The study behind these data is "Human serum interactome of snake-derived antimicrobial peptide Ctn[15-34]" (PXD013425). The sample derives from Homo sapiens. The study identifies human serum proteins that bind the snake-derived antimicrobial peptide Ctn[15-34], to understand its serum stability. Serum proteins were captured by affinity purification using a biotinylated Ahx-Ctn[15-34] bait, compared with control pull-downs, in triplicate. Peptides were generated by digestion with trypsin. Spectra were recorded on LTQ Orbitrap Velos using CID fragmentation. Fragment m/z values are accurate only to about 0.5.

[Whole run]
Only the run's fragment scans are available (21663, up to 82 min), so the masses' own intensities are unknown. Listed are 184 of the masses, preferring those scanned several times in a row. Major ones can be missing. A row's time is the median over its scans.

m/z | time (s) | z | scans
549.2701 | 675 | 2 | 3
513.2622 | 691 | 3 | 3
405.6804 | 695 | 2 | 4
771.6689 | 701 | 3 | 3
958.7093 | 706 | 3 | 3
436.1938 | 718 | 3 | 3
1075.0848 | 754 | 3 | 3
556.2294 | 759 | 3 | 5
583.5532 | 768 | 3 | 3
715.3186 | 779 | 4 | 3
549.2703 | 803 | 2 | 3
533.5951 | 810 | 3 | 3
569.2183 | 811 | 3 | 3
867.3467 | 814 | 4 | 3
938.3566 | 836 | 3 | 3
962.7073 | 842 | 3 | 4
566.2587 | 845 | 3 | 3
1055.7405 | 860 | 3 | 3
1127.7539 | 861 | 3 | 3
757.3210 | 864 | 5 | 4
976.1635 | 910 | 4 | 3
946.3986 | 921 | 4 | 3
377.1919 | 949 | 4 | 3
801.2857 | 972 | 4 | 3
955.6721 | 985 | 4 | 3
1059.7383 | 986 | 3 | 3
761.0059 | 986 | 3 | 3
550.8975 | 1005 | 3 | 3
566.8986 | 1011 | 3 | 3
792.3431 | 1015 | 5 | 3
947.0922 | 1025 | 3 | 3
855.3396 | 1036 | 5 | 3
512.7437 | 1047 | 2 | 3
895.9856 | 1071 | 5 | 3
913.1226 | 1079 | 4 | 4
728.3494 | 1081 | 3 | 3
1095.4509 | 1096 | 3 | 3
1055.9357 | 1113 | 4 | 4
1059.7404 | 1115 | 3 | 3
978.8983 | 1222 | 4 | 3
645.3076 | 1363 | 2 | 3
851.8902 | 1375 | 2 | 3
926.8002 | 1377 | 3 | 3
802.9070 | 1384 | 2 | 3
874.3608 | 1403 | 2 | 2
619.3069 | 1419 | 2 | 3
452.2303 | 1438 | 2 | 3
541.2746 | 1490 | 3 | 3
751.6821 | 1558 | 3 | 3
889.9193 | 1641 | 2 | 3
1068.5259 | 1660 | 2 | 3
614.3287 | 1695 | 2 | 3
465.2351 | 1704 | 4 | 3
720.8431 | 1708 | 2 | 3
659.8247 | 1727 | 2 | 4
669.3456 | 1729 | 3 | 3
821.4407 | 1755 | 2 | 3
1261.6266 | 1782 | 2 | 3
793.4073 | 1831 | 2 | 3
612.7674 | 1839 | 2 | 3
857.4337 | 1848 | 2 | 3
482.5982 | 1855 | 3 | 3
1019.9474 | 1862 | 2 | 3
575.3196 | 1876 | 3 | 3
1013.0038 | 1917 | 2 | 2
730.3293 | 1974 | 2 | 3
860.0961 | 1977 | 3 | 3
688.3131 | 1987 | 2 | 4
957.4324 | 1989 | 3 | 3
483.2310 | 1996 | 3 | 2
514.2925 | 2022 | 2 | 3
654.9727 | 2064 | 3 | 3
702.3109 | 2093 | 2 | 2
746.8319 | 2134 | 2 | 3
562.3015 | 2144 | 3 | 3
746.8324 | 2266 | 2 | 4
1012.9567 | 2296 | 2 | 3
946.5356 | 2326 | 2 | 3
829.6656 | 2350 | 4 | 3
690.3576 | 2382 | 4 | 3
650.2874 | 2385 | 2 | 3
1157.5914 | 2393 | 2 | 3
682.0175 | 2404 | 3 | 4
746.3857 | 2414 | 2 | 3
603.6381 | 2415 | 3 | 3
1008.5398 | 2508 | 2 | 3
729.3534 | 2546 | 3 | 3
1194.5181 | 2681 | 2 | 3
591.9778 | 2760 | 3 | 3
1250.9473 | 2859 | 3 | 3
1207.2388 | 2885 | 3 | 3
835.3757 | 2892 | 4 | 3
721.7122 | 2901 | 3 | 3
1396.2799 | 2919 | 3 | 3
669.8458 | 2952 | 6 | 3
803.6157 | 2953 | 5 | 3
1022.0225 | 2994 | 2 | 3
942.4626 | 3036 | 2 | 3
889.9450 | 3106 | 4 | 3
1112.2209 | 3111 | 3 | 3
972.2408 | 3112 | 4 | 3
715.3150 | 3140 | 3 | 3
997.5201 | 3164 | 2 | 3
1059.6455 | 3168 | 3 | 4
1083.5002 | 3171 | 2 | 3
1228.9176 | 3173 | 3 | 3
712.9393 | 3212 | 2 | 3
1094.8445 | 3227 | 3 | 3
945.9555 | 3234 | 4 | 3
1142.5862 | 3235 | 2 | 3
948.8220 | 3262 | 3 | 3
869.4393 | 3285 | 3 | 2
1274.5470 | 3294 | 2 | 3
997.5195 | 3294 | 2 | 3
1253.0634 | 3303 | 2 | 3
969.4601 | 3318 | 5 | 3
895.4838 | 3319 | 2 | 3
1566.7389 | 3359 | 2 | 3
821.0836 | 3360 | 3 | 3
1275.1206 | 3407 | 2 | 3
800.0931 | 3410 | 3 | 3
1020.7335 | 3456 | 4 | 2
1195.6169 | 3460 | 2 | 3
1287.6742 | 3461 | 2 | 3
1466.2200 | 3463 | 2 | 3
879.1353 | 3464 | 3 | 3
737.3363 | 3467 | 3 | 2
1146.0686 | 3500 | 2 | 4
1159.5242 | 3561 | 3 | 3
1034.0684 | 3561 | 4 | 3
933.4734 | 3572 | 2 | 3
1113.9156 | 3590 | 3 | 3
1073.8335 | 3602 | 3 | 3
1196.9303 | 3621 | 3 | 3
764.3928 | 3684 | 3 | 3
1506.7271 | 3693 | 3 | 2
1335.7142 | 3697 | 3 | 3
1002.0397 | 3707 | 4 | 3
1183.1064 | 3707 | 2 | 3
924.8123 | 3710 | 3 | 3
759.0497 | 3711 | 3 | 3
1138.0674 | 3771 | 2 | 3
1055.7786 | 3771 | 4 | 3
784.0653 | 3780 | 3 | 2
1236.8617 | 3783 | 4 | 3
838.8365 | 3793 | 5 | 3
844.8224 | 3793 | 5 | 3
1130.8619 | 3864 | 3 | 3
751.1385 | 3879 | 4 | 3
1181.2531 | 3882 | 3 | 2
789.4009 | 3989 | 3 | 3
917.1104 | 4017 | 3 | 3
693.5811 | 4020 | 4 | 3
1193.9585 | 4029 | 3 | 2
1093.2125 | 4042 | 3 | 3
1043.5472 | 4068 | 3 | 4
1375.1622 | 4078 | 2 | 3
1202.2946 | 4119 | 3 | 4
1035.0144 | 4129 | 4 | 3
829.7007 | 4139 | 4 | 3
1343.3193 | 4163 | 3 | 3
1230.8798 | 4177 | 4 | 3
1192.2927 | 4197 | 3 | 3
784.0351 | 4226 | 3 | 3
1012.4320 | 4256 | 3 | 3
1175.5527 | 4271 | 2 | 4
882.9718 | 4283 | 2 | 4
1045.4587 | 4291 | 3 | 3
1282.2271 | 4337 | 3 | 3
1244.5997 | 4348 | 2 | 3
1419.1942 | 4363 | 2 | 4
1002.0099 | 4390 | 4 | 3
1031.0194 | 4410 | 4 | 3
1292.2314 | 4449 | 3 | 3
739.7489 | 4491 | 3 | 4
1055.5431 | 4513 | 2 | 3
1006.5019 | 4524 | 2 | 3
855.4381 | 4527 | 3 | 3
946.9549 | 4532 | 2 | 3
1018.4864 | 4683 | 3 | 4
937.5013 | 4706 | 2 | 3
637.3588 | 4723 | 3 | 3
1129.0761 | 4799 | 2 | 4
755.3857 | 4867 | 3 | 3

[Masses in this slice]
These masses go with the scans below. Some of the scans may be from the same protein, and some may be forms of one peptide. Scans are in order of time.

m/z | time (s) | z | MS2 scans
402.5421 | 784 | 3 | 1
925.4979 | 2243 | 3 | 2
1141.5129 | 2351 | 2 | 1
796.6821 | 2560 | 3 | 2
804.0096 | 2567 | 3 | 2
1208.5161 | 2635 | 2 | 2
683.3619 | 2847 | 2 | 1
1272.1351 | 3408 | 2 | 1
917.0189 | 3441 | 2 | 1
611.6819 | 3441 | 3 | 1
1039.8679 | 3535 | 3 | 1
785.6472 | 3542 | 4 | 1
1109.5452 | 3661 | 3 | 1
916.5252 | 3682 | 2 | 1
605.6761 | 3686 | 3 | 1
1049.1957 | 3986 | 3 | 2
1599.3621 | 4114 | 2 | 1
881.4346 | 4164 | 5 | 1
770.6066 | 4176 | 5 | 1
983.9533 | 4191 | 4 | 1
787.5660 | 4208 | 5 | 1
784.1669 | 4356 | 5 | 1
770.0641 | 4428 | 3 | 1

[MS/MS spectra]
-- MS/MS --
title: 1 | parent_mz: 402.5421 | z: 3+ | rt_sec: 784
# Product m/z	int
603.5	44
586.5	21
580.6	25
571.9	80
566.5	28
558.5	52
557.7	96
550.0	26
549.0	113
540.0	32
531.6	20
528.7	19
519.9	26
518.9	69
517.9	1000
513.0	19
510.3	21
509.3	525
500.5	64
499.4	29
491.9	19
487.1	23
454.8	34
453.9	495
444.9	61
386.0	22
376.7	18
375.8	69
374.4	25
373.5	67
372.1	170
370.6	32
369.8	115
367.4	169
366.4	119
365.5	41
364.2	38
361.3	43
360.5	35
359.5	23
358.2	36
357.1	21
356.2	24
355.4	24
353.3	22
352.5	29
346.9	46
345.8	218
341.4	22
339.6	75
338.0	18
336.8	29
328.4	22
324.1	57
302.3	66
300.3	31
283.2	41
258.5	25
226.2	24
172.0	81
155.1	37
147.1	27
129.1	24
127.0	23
Peak labels: y1 = 147.1; b2 = 172.0; b3 = 300.3; y8^2 = 453.9; y9^2 = 517.9
Peptide: GNQDTSSQLKK (confidence 99%)

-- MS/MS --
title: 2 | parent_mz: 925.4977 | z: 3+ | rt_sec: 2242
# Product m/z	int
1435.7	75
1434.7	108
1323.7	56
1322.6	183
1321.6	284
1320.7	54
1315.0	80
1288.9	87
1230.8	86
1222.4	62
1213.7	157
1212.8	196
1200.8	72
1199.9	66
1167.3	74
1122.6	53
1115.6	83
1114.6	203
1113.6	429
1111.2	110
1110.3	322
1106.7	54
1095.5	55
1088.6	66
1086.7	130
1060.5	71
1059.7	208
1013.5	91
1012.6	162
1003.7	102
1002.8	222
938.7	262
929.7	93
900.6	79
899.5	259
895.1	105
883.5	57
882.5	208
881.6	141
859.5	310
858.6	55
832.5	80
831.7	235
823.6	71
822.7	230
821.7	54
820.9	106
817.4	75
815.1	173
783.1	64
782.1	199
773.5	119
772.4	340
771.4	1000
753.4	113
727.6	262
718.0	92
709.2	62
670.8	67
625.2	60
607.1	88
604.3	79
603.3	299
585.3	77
Peak labels: y8-H2O = 753.4; y8 = 771.4; y8+i = 772.4; y16^2 = 831.7; b17^2 = 881.6; b19^2 = 1002.8; b11-H2O = 1095.5; y11 = 1110.3; y11+i = 1111.2; b11 = 1113.6; b11+i = 1114.6; b13-H2O = 1320.7
Peptide: KTPAPQPQAPPPQPTQPLQ(+0.98)PKAQ(+0.98)AGAK (confidence 30%) or KTPAPQPQAPPPQ(+0.98)PTQPLQPKAQ(+0.98)AGAK (confidence 25%) or KTPAPQ(+0.98)PQAPPPQPTQPLQPKAQ(+0.98)AGAK (confidence 10%) or KTPAPQPQ(+0.98)APPPQPTQPLQPKAQ(+0.98)AGAK (confidence 5%)

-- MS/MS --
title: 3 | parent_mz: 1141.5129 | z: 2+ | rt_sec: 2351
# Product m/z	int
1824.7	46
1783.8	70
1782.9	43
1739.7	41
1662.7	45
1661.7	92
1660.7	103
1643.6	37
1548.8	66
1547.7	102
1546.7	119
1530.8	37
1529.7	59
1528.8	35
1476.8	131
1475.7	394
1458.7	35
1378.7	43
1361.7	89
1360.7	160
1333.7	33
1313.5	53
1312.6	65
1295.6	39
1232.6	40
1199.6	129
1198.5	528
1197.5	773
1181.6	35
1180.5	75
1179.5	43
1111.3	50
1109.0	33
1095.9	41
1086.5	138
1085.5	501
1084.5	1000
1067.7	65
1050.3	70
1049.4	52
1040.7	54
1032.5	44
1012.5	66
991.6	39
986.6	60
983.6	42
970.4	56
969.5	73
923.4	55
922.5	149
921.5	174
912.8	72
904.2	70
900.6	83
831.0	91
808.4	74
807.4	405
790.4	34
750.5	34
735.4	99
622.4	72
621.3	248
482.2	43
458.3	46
Peak labels: y3 = 458.3; b4 = 482.2; y4 = 621.3; y4+i = 622.4; b6 = 735.4; y5 = 750.5; y6-NH3 = 790.4; y6 = 807.4; y6+i = 808.4; b8 = 969.5; b8+i = 970.4; y16^2 = 1049.4; b9 = 1084.5; b9+i = 1085.5; y9-H2O = 1180.5; y9 = 1198.5; y9+i = 1199.6; y10-H2O = 1295.6; b11 = 1360.7; b11+i = 1361.7; b12-NH3 = 1458.7; b12 = 1475.7; b12+i = 1476.8; y12-H2O = 1529.7; y12-H2O+i = 1530.8; y12 = 1547.7; y12+i = 1548.8; y14-H2O = 1782.9; y14-NH3 = 1783.8; b15 = 1824.7
Peptide: AIHC(+57.02)PRPHDFEN(+0.98)GEYWPR (confidence 95%)

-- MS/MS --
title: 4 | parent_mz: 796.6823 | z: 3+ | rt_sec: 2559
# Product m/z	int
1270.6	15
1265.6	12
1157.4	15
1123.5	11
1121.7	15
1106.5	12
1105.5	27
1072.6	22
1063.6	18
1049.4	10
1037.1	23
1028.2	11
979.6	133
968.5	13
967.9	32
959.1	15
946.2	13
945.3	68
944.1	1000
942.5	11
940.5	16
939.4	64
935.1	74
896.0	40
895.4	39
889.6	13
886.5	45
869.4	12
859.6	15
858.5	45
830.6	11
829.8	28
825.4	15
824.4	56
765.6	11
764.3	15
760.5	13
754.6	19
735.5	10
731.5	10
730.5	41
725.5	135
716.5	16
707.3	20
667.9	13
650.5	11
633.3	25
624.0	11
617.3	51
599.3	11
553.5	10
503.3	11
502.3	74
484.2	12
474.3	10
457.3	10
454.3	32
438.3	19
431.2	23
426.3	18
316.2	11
Peak labels: b4 = 431.2; y4 = 454.3; b5 = 502.3; b5+i = 503.3; y5 = 617.3; y13^2 = 725.5; y6 = 730.5; y6+i = 731.5; b8 = 824.4; b8+i = 825.4; b16^2 = 829.8; y8 = 858.5; y8+i = 859.6; y16^2 = 895.4; y17-H2O^2 = 935.1; b9 = 939.4; b9+i = 940.5; y17^2 = 944.1; b18^2 = 967.9; y18^2 = 979.6; y19^2 = 1037.1; y20^2 = 1072.6
Peptide: MLADAPPQDPSC(+57.02)C(+57.02)SGALYYGSK (confidence 99%)

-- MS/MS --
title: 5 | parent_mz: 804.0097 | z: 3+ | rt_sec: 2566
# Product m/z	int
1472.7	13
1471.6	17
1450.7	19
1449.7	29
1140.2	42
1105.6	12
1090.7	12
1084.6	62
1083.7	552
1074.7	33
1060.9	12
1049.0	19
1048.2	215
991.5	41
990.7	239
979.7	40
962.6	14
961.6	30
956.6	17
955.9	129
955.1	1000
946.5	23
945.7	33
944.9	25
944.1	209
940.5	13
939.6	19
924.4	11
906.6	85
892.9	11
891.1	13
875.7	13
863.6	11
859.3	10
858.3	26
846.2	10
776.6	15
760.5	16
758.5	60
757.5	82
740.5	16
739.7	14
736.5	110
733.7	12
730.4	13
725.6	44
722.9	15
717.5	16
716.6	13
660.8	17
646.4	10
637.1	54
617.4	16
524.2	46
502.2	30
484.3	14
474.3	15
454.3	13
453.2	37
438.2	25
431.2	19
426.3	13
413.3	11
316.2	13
Relative to scan 4, this peptide measures about 21.98 Da heavier. Recurring here: scan 4's b5 and y13^2. Moved by the same mass, divided by the ion's charge: scan 4's b9 to 961.6, y16^2 to 906.6, y17^2 to 955.1, y18^2 to 990.7, y19^2 to 1048.2.
Peak labels: b5 = 502.2; y13^2 = 725.6; y16^2 = 906.6; y9 = 945.7; y17^2 = 955.1; b9 = 961.6; b9+i = 962.6; y18^2 = 990.7; y19^2 = 1048.2; y20-H2O^2 = 1074.7; y20^2 = 1083.7; y21^2 = 1140.2; y13 = 1449.7; y13+i = 1450.7
Peptide: MLADAPPQDPSC(+57.02)C(+57.02)SGALYYGSK with a sodium ion in place of a proton (+21.982 Da); the site is not settled (confidence 90%)

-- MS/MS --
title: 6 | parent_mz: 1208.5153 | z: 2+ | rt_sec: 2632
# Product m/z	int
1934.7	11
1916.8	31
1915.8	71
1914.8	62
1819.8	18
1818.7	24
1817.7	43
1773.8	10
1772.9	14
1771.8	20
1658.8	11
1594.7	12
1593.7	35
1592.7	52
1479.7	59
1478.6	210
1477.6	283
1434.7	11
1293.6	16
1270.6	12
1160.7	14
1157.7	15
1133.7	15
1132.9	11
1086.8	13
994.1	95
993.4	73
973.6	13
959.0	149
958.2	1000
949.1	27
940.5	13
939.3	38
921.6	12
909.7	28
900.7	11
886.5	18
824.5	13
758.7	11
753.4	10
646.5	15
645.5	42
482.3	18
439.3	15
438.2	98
Against scan 4, the neutral mass is about 27.99 Da heavier. Recurring here: that scan's b8 and b9. Shifted by that mass, divided by the ion's charge: scan 4's y4 to 482.3, y5 to 645.5, y8 to 886.5, y16^2 to 909.7, y17^2 to 958.2.
Peak labels: y4 = 482.3; y5 = 645.5; y5+i = 646.5; b8 = 824.5; y8 = 886.5; y16^2 = 909.7; b9 = 939.3; b9+i = 940.5; y17-H2O^2 = 949.1; y17^2 = 958.2; y18^2 = 993.4; y13 = 1477.6; y13+i = 1478.6; y14 = 1592.7; y14+i = 1593.7; b16 = 1658.8; b17 = 1771.8; b17+i = 1772.9; y16 = 1817.7; y16+i = 1818.7; y17 = 1914.8; y17+i = 1915.8
Peptide: MLADAPPQDPSC(+57.02)C(+57.02)SGALYYGS(+27.99)K (confidence 85%)

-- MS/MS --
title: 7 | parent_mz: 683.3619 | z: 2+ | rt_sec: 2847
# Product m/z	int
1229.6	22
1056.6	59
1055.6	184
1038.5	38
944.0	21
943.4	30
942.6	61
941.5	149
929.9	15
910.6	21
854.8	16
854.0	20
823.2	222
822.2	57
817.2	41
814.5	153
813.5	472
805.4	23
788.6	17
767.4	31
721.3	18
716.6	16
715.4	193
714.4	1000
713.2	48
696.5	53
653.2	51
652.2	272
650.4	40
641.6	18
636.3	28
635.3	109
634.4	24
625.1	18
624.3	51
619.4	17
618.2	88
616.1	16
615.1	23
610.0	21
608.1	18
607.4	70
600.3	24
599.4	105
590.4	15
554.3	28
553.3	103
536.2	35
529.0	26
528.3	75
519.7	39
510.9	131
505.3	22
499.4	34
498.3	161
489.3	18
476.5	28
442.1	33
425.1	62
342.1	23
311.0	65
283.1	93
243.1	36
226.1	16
Peak labels: a2 = 283.1; b2 = 311.0; b3 = 425.1; y4 = 498.3; y4+i = 499.4; y9^2 = 528.3; b4-NH3 = 536.2; b4 = 553.3; b4+i = 554.3; y5 = 599.4; y5+i = 600.3; y10^2 = 610.0; a5 = 624.3; b5-H2O = 634.4; b5-NH3 = 635.3; b5-NH3+i = 636.3; b5 = 652.2; b5+i = 653.2; y6-H2O = 696.5; y6 = 714.4; y6+i = 715.4; b6 = 767.4; y7 = 813.5; y7+i = 814.5; y8 = 941.5; y8+i = 942.6; y9-NH3 = 1038.5; y9 = 1055.6; y9+i = 1056.6
Peptide: FYNQVS(+27.99)TPLLR (confidence 90%)

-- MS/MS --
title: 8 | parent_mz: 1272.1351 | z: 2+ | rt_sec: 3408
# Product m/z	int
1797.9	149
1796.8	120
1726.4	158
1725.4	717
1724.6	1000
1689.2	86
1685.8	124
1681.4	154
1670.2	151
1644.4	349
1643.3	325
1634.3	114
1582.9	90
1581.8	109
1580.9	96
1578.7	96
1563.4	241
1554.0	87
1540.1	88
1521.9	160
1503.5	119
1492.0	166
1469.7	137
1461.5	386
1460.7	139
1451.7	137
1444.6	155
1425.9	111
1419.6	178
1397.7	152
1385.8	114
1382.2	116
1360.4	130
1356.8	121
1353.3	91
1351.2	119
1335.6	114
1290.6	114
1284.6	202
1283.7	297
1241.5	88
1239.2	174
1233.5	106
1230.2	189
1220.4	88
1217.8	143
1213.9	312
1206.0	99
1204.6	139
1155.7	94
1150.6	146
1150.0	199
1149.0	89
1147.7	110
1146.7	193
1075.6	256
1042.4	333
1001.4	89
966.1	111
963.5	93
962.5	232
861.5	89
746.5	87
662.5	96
Peak labels: y6 = 662.5; b6 = 746.5; y8 = 861.5; y9 = 962.5; y9+i = 963.5; y10 = 1075.6; y11 = 1146.7; y11+i = 1147.7; y12 = 1283.7; y12+i = 1284.6; b12 = 1397.7; b13-NH3 = 1451.7; b14 = 1581.8; b14+i = 1582.9; y17 = 1797.9
Peptide: LGEFWLGNDN(+0.98)IHALTAQGTSELR (confidence 30%) or LGEFWLGN(+0.98)DNIHALTAQGTSELR (confidence 10%)

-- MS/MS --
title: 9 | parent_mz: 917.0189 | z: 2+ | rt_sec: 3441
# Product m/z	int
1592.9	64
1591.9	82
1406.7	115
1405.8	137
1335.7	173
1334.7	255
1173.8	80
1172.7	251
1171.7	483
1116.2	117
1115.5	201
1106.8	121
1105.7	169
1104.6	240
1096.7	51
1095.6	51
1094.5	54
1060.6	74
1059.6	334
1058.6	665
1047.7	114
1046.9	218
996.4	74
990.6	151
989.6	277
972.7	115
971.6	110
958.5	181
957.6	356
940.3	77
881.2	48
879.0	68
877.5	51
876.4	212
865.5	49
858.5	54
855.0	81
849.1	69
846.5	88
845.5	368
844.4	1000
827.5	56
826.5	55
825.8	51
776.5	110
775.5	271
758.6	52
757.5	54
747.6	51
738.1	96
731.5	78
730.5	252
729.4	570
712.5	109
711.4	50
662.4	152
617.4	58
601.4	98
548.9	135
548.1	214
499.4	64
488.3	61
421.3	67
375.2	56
Peak labels: y3 = 375.2; y4 = 488.3; b4 = 499.4; y5 = 601.4; b5 = 662.4; y6-H2O = 711.4; y6-NH3 = 712.5; y6 = 729.4; y6+i = 730.5; a6 = 747.6; b6-H2O = 757.5; b6 = 775.5; b6+i = 776.5; y7-H2O = 826.5; y7-NH3 = 827.5; y7 = 844.4; y7+i = 845.5; b7-H2O = 858.5; b7 = 876.4; b7+i = 877.5; y8 = 957.6; y8+i = 958.5; b8-H2O = 971.6; b8 = 989.6; b8+i = 990.6; y9 = 1058.6; y9+i = 1059.6; b9 = 1104.6; b9+i = 1105.7; y10 = 1171.7; y10+i = 1172.7; y11 = 1334.7; y11+i = 1335.7; y12 = 1405.8; y12+i = 1406.7; y13 = 1591.9; y13+i = 1592.9
Peptide: KLWAYLTIN(+0.98)QLLAER (confidence 98%)

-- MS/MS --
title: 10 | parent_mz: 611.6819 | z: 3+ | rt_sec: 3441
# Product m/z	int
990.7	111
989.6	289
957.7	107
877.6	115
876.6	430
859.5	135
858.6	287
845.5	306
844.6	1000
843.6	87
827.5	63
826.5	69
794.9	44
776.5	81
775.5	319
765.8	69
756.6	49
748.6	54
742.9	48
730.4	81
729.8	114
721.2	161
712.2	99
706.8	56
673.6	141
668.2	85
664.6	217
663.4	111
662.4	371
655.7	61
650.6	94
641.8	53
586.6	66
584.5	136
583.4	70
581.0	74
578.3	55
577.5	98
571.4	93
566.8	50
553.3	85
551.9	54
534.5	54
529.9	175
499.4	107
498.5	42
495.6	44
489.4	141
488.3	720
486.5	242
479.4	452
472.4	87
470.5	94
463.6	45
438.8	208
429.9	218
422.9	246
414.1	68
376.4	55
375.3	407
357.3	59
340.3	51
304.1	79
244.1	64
Same neutral mass as scan 9, at another charge and at about the same time. A modification may sit on another residue here, which would move the fragments between the two sites. Recurring here: that scan's b5, b6, b7, b8, y3, y4, y7 and y8.
Peak labels: y2 = 304.1; y3-H2O = 357.3; y3 = 375.3; y3+i = 376.4; y7^2 = 422.9; b7-H2O^2 = 429.9; b7^2 = 438.8; y8^2 = 479.4; b8-H2O^2 = 486.5; y4 = 488.3; y4+i = 489.4; b8^2 = 495.6; b4 = 499.4; y9^2 = 529.9; y10-H2O^2 = 577.5; y5-H2O = 583.4; y10^2 = 586.6; b5 = 662.4; b5+i = 663.4; b11-H2O^2 = 664.6; y11^2 = 668.2; b11^2 = 673.6; b12-H2O^2 = 721.2; y6 = 730.4; b13-H2O^2 = 756.6; b6 = 775.5; b6+i = 776.5; y7-H2O = 826.5; y7 = 844.6; y7+i = 845.5; b7-H2O = 858.6; b7-H2O+i = 859.5; b7 = 876.6; b7+i = 877.6; y8 = 957.7; b8 = 989.6; b8+i = 990.7
Peptide: KLWAYLTINQ(+0.98)LLAER (confidence 90%) or KLWAYLTIN(+0.98)QLLAER (confidence 10%)

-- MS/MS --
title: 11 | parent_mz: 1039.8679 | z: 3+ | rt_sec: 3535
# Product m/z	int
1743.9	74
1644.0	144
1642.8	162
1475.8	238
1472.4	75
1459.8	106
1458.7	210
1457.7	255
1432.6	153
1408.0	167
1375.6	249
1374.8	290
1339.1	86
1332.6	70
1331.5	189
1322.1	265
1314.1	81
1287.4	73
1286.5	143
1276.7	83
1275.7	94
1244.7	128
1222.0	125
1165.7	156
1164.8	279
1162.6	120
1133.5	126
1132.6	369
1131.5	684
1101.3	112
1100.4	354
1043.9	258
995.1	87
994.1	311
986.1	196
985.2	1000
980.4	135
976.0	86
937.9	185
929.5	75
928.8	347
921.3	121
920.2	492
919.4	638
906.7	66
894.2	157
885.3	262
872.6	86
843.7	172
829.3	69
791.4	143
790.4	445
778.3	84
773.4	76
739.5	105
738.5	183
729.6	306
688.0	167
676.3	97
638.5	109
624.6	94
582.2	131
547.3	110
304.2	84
Peak labels: y2 = 304.2; y5 = 547.3; b11^2 = 638.5; y6 = 676.3; b12^2 = 688.0; b13^2 = 738.5; y7 = 790.4; y7+i = 791.4; b15^2 = 843.7; y16^2 = 872.6; b16^2 = 894.2; y8 = 919.4; b17-H2O^2 = 928.8; b17^2 = 937.9; b18-H2O^2 = 985.2; b18^2 = 994.1; b19^2 = 1043.9; b20^2 = 1100.4; y10 = 1131.5; y10+i = 1132.6; b10 = 1162.6; b21^2 = 1164.8; b22^2 = 1222.0; y11 = 1244.7; b11 = 1275.7; b11+i = 1276.7; b23^2 = 1286.5; b24^2 = 1322.1; y12 = 1331.5; y12+i = 1332.6; y24^2 = 1339.1; b12 = 1374.8; b12+i = 1375.6; b26^2 = 1408.0; y13 = 1432.6; b13-H2O = 1457.7; b13-H2O+i = 1458.7; b27^2 = 1472.4; b13 = 1475.8; y15 = 1642.8; y15+i = 1644.0; y16 = 1743.9
Peptide: SILQMSLDHHIVTPLTSLVIENEAGDER (confidence 99%)

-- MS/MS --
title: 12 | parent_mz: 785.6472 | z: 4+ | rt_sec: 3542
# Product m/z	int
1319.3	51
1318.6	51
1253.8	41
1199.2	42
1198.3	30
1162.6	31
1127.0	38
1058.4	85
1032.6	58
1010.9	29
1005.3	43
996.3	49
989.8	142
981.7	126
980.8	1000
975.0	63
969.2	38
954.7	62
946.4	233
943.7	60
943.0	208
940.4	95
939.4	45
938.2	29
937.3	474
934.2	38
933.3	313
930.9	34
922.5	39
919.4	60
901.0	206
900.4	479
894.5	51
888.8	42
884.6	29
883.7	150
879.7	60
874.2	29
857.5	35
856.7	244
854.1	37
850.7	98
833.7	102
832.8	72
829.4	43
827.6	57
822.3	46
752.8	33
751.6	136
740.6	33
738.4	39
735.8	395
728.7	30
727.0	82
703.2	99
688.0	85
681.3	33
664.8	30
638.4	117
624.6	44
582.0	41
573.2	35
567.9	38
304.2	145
Peak labels: none
Peptide: unidentified

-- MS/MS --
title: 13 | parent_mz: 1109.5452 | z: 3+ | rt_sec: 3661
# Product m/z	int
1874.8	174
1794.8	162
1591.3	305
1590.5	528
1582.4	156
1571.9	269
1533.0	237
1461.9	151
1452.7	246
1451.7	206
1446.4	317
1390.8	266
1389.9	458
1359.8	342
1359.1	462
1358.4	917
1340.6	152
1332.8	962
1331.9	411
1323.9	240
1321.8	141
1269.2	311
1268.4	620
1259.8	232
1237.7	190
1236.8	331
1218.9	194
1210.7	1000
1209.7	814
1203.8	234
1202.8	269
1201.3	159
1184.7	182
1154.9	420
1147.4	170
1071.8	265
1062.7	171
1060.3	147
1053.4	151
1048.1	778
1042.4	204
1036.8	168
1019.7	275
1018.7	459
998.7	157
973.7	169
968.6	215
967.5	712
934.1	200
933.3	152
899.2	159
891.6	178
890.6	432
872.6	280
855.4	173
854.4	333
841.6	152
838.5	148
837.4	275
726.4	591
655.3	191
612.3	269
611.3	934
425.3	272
Peak labels: y3 = 425.3; y4 = 611.3; y4+i = 612.3; y5 = 726.4; y6-NH3 = 837.4; y6-NH3+i = 838.5; y13^2 = 841.6; y6 = 854.4; y6+i = 855.4; b8-H2O = 872.6; b8 = 890.6; b8+i = 891.6; y15^2 = 934.1; y7 = 967.5; y7+i = 968.6; y16^2 = 998.7; b9 = 1018.7; b9+i = 1019.7; b10-H2O = 1071.8; y19^2 = 1154.9; b11-H2O = 1184.7; b11 = 1202.8; b11+i = 1203.8; y9 = 1210.7; y21-H2O^2 = 1259.8; y10-H2O = 1321.8; y22-H2O^2 = 1323.9; b12 = 1331.9; y22^2 = 1332.8; b24^2 = 1359.1; b25^2 = 1451.7; y11 = 1452.7; y26^2 = 1571.9; b17 = 1874.8
Peptide: LASYLDKVQALEEANNDLEN(+0.98)KIQDWYDK (confidence 40%) or LASYLDKVQALEEANNDLENKIQDWYDK as its M+1 isotope (confidence 20%) or LASYLDKVQALEEANNDLENKIQ(+0.98)DWYDK (confidence 15%) or LASYLDKVQALEEANN(+0.98)DLENKIQDWYDK (confidence 10%)

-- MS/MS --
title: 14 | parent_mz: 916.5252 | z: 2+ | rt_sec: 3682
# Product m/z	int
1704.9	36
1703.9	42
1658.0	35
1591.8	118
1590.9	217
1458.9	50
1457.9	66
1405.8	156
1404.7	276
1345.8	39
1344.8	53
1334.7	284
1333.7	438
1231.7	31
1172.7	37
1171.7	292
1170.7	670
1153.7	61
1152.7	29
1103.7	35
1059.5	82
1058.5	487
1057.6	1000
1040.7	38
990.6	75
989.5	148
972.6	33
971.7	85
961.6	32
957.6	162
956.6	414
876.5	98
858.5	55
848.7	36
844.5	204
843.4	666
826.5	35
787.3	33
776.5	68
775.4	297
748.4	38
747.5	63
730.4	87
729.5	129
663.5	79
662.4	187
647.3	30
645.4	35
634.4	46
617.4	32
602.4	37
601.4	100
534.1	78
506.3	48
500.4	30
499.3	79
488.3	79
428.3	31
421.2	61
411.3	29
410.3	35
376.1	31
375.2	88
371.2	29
Against scan 9, the neutral mass is about 0.99 Da lighter. Recurring here: scan 9's b4, b5, b6, b7, b8, y3, y4 and y5.
Peak labels: y3 = 375.2; y3+i = 376.1; b3-H2O = 410.3; b3 = 428.3; y4 = 488.3; b4 = 499.3; b4+i = 500.4; y5 = 601.4; y5+i = 602.4; a5 = 634.4; b5-NH3 = 645.4; b5 = 662.4; b5+i = 663.5; y6 or b12^2 = 729.5; a6 = 747.5; b6 = 775.4; b6+i = 776.5; y7-NH3 = 826.5; y7 = 843.4; y7+i = 844.5; b7-H2O = 858.5; b7 = 876.5; y8 = 956.6; y8+i = 957.6; a8 = 961.6; b8-H2O = 971.7; b8 = 989.5; b8+i = 990.6; y9 = 1057.6; y9+i = 1058.5; b9 = 1103.7; y10-H2O = 1152.7; y10-NH3 = 1153.7; y10 = 1170.7; y10+i = 1171.7; b10 = 1231.7; y11 = 1333.7; y11+i = 1334.7; b11 = 1344.8; b11+i = 1345.8; y12 = 1404.7; y12+i = 1405.8; b12 = 1457.9; b12+i = 1458.9; y13 = 1590.9; y13+i = 1591.8; b14 = 1658.0; y14 = 1703.9; y14+i = 1704.9
Peptide: KLWAYLTINQLLAER (confidence 99%)

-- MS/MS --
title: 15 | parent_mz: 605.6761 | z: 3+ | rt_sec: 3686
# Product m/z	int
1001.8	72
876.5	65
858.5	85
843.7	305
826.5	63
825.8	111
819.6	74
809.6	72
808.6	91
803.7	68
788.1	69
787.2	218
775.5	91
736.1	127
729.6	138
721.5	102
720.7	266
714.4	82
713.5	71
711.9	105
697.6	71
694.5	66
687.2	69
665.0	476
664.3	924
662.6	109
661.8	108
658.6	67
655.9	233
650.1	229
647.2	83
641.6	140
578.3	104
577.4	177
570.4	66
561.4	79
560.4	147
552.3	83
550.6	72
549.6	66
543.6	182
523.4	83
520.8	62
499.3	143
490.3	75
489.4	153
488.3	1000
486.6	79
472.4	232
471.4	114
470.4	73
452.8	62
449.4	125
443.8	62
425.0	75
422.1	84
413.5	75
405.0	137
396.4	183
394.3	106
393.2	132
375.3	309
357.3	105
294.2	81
Compared with scan 14, this peptide measures about 17.03 Da lighter. The peaks in common include that scan's b4, b5, b6, b7, y3 and y4.
Peak labels: y3-H2O = 357.3; y3 = 375.3; y4-NH3 or a4 = 471.4; y4 = 488.3; y4+i = 489.4; b4 = 499.3; y9^2 = 520.8; y10^2 = 577.4; b5 = 662.6; b11^2 = 664.3; y12^2 = 694.5; y6 = 729.6; b6 = 775.5; y14^2 = 843.7; b7-H2O = 858.5; b7 = 876.5
Peptide: KLWAYLTIN(-17.03)QLLAER (confidence 65%)

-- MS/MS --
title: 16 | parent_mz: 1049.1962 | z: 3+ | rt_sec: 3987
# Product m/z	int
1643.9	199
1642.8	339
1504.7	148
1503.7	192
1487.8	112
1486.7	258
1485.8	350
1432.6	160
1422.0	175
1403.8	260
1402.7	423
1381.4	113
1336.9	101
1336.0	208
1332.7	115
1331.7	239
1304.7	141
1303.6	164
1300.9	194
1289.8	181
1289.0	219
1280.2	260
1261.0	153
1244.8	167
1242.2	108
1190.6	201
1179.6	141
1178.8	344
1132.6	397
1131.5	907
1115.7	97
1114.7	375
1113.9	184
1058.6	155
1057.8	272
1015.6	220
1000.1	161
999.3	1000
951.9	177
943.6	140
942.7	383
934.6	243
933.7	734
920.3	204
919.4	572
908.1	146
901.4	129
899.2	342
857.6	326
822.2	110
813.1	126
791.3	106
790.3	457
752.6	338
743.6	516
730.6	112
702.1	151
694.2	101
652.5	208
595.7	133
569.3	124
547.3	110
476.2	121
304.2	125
Peak labels: y2 = 304.2; y4 = 476.2; y5 = 547.3; b11^2 = 652.5; b12^2 = 702.1; b13^2 = 752.6; y7 = 790.3; y7+i = 791.3; y15-H2O^2 = 813.1; y15^2 = 822.2; b15^2 = 857.6; y8-H2O = 901.4; b16^2 = 908.1; y8 = 919.4; y8+i = 920.3; b17^2 = 951.9; b18-H2O^2 = 999.3; b19^2 = 1057.8; y10 = 1131.5; y10+i = 1132.6; b21^2 = 1178.8; b10 = 1190.6; b11 = 1303.6; b11+i = 1304.7; y12 = 1331.7; y12+i = 1332.7; b24^2 = 1336.0; b12 or y25^2 = 1402.7; b26^2 = 1422.0; y13 = 1432.6; b13-H2O = 1485.8; b13 = 1503.7; b13+i = 1504.7; y15 = 1642.8; y15+i = 1643.9
Peptide: S(+27.99)ILQMSLDHHIVTPLTSLVIENEAGDER (confidence 40%) or SILQMS(+27.99)LDHHIVTPLTSLVIENEAGDER (confidence 40%)

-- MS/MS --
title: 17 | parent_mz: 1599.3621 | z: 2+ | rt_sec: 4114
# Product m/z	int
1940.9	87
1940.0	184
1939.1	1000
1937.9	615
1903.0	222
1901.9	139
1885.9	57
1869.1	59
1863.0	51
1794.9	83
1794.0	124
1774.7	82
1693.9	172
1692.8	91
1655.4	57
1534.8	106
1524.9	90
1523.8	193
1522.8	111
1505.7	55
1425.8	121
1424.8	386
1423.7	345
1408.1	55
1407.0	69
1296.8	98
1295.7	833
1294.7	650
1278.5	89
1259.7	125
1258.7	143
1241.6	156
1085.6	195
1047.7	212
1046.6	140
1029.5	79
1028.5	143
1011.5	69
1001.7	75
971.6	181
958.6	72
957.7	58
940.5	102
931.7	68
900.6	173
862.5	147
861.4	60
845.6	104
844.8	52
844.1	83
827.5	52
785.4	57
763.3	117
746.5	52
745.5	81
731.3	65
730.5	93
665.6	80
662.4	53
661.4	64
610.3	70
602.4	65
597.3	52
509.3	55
Peak labels: y7 = 730.5; b7 = 763.3; b8 = 862.5; y9 = 900.6; b9-NH3 = 958.6; y10 = 971.6; b10-H2O = 1028.5; b10 = 1046.6; b12-NH3 = 1241.6; b12 = 1258.7; b12+i = 1259.7; y13 = 1294.7; y14 = 1423.7; y14+i = 1424.8; y15 = 1522.8; y17 = 1692.8; y18 = 1794.0; y18+i = 1794.9; y19-H2O = 1863.0; b19 = 1901.9; y20 = 1937.9
Peptide: EGKEYGVVLAPDGSTVAVEPLLAGLEAGLQGR as its M+2 isotope (confidence 75%) or EGKEYGVVLAPDGSTVAVEPLLAGLEAGLQ(+0.98)GR as its M+1 isotope (confidence 15%)

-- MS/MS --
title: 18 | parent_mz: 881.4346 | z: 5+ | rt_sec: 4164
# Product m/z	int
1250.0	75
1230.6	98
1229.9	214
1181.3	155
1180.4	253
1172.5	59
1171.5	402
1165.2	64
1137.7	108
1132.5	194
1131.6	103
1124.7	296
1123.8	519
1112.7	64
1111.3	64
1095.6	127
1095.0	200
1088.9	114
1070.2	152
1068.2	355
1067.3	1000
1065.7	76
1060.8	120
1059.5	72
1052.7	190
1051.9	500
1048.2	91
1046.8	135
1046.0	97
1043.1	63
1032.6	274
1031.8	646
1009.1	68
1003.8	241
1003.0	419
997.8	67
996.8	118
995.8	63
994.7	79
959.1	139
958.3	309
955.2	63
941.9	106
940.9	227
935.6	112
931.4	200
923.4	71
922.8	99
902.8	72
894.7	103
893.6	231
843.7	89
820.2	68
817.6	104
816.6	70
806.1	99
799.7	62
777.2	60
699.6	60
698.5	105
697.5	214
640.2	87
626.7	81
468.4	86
Peak labels: none
Peptide: unidentified

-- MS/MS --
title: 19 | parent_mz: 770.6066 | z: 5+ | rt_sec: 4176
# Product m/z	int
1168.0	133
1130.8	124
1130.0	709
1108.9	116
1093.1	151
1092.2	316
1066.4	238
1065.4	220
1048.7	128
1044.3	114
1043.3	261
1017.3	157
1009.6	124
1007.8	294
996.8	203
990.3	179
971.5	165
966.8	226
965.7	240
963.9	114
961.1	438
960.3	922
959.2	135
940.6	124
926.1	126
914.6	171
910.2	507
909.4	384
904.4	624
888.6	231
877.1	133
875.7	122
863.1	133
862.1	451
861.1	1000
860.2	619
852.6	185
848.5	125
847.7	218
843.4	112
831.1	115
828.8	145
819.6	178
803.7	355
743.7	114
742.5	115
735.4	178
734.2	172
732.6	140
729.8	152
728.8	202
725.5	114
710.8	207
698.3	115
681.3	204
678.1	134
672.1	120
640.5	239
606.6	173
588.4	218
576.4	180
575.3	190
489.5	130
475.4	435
Peak labels: y4 = 475.4; y5 = 588.4; b15^2 or y13^2 = 803.7; y14^2 = 860.2; b16^2 = 861.1; b17^2 = 909.4; y16^2 = 960.3; y18^2 = 1065.4; y29^3 = 1092.2; y30^3 = 1130.0
Peptide: HVIILMTDGLHNM(+15.99)GGDPITVIDEIRDLLYIGKDR (confidence 45%) or HVIILM(+15.99)TDGLHNMGGDPITVIDEIRDLLYIGKDR (confidence 40%)

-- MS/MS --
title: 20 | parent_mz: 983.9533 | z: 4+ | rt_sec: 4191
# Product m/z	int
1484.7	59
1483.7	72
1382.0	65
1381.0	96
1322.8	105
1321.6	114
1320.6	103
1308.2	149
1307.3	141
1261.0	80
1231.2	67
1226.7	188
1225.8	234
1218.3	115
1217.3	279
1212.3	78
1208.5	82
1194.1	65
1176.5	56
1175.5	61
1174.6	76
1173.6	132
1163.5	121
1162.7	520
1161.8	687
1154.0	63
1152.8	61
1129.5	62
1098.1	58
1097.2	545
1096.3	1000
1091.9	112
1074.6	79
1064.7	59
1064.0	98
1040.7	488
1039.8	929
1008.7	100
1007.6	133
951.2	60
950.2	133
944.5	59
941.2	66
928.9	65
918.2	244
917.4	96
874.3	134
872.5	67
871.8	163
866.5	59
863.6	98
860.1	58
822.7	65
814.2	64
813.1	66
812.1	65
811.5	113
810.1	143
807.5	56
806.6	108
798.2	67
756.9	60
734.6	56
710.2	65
Peak labels: b13^2 = 806.6; y13^2 = 810.1; b14^2 or y21^3 = 871.8; y14^2 = 874.3; y15^2 = 917.4; y17^2 = 1039.8; b9 = 1074.6; y18^2 = 1096.3; y19^2 = 1161.8; b10 = 1173.6; b10+i = 1174.6; y20^2 = 1225.8; y21^2 = 1307.3; b11 = 1320.6; y22^2 = 1381.0; b12 = 1483.7; b12+i = 1484.7
Peptide: VKDMENLEDVFYQMIDESQSLSLC(+57.02)GM(+15.99)VWEHRK (confidence 90%)

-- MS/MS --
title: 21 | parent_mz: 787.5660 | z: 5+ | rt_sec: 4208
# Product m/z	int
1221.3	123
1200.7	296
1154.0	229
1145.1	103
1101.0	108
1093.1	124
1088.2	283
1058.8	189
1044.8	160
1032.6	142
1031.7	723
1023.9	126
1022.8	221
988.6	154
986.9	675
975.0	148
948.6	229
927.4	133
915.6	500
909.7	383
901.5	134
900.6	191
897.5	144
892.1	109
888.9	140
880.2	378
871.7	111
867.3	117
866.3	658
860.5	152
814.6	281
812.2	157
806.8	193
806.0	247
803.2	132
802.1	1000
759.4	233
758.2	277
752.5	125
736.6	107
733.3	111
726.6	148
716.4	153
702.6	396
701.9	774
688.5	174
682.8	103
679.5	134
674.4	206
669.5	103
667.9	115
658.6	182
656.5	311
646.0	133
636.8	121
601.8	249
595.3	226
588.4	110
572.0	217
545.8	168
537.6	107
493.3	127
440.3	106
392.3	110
Peak labels: y3 = 440.3; b9^2 = 545.8; b10^2 = 595.3; y11^2 = 701.9; b6 = 733.3; y13^2 = 802.1; b13^2 = 814.6; y14^2 or y21^3 = 866.3; b14^2 = 880.2; y15^2 or y22-H2O^3 = 909.7; y22^3 = 915.6; y24^3 = 986.9; y17^2 = 1031.7; b17^2 = 1058.8; y18^2 = 1088.2
Peptide: VKDM(+15.99)ENLEDVFYQMIDESQSLSLC(+57.02)GMVWEHRK as its M+1 isotope (confidence 95%)

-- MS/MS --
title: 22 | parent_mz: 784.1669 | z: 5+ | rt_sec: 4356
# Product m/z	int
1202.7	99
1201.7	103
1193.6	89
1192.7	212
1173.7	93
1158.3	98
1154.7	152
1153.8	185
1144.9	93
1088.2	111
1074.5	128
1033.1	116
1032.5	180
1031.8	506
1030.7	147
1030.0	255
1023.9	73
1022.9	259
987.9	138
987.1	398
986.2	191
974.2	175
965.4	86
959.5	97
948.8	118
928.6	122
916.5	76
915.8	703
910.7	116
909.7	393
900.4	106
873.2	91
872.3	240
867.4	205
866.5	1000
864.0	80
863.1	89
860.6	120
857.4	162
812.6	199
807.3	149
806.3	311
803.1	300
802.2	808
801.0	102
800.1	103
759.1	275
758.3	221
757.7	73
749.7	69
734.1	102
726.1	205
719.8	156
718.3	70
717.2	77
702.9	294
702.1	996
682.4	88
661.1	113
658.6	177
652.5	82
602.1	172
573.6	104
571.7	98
Relative to scan 20, the neutral mass is about 15.99 Da lighter. Recurring here: scan 20's b9, b10 and b13^2. Shifted by that mass, divided by the ion's charge: that scan's y13^2 to 802.2, y17^2 to 1031.8, y18^2 to 1088.2, y19^2 to 1153.8.
Peak labels: y11^2 = 702.1; b6 = 717.2; y13^2 = 802.2; b13^2 = 806.3; y21^3 = 866.5; y15^2 or y22-H2O^3 = 909.7; y22^3 = 915.8; b15^2 = 928.6; b8 = 959.5; y16^2 = 974.2; b16^2 = 986.2; y24^3 = 987.1; y17^2 = 1031.8; b9 = 1074.5; y18^2 = 1088.2; y19^2 = 1153.8; b19^2 = 1158.3; b10 = 1173.7; b20^2 = 1201.7
Peptide: VKDMENLEDVFYQMIDESQSLSLC(+57.02)GMVWEHRK (confidence 99%)

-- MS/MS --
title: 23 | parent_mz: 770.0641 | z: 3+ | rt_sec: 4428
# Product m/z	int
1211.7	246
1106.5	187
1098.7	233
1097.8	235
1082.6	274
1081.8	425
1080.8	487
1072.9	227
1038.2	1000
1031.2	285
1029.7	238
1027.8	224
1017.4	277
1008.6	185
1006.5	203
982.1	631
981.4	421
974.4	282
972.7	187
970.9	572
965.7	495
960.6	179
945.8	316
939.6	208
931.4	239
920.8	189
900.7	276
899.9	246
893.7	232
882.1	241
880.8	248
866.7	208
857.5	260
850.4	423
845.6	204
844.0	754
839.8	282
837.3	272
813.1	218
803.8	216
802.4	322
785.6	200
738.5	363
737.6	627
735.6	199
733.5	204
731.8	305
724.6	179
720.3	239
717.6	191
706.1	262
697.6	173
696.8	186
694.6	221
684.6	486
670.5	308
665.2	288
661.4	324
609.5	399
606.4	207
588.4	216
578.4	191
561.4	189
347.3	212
Peak labels: y3 = 347.3; y5 = 609.5; y11^2 = 670.5; b6 = 684.6; y12^2 = 706.1; y6 = 737.6; y6+i = 738.5; b7 = 785.6; y14^2 = 813.1; b15^2 = 850.4; y8 = 965.7; b17-H2O^2 = 972.7; b17^2 = 981.4; b18^2 = 1038.2; y9 = 1080.8; b10 = 1097.8; y10 = 1211.7
Peptide: TQLVLETLAQMDDLQDFLSK (confidence 99%)

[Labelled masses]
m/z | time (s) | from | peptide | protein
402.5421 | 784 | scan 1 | GNQDTSSQLKK | ITIH2
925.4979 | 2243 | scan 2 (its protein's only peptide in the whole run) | KTPAPQPQAPPPQPTQPLQ(+0.98)PKAQ(+0.98)AGAK (only a guess) | TNRC18, if the peptide is right (rests on one peptide)
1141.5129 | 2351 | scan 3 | AIHC(+57.02)PRPHDFEN(+0.98)GEYWPR | CFB
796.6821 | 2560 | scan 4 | MLADAPPQDPSC(+57.02)C(+57.02)SGALYYGSK | ITIH2
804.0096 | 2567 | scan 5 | MLADAPPQDPSC(+57.02)C(+57.02)SGALYYGSK with a sodium ion in place of a proton (+21.982 Da); the site is not settled | ITIH2
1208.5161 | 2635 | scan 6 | MLADAPPQDPSC(+57.02)C(+57.02)SGALYYGS(+27.99)K | ITIH2
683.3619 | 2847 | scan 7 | FYNQVS(+27.99)TPLLR | ITIH2
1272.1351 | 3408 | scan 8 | LGEFWLGNDN(+0.98)IHALTAQGTSELR (only a guess) | FCN2, if the peptide is right
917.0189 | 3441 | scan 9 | KLWAYLTIN(+0.98)QLLAER | ITIH2
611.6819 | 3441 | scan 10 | KLWAYLTINQ(+0.98)LLAER (site uncertain) | ITIH2
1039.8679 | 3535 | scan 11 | SILQMSLDHHIVTPLTSLVIENEAGDER | ITIH2
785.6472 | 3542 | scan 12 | unknown | -
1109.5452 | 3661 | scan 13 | LASYLDKVQALEEANNDLEN(+0.98)KIQDWYDK (modification uncertain) | KRT9 (or a close relative)
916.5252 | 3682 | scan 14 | KLWAYLTINQLLAER | ITIH2
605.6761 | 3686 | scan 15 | KLWAYLTIN(-17.03)QLLAER (uncertain) | ITIH2, if the peptide is right
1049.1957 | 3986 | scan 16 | S(+27.99)ILQMSLDHHIVTPLTSLVIENEAGDER (only a guess) | ITIH2, if the peptide is right
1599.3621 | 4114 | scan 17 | EGKEYGVVLAPDGSTVAVEPLLAGLEAGLQGR as its M+2 isotope (uncertain) | PGLYRP2
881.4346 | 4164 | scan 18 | unknown | -
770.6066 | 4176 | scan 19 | HVIILMTDGLHNM(+15.99)GGDPITVIDEIRDLLYIGKDR (site uncertain) | CFB
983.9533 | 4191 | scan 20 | VKDMENLEDVFYQMIDESQSLSLC(+57.02)GM(+15.99)VWEHRK | CFB
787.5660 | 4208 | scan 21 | VKDM(+15.99)ENLEDVFYQMIDESQSLSLC(+57.02)GMVWEHRK as its M+1 isotope | CFB
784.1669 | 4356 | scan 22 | VKDMENLEDVFYQMIDESQSLSLC(+57.02)GMVWEHRK | CFB
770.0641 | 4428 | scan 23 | TQLVLETLAQMDDLQDFLSK | ITIH2

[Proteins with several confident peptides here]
- Scans 1, 4, 5, 6, 7, 9, 10, 11, 14 and 23: 6 peptides of Inter-alpha-trypsin inhibitor heavy chain H2 (ITIH2, P19823). These scans cover residues 478-499, 552-571, 582-596 and 611-660 of its 946 residues. Scans 15 and 16 may belong here too.
- Scans 3, 19, 20, 21 and 22: 3 peptides of Complement factor B (CFB, P00751). These scans cover residues 100-117, 382-415 and 455-486 of its 764 residues.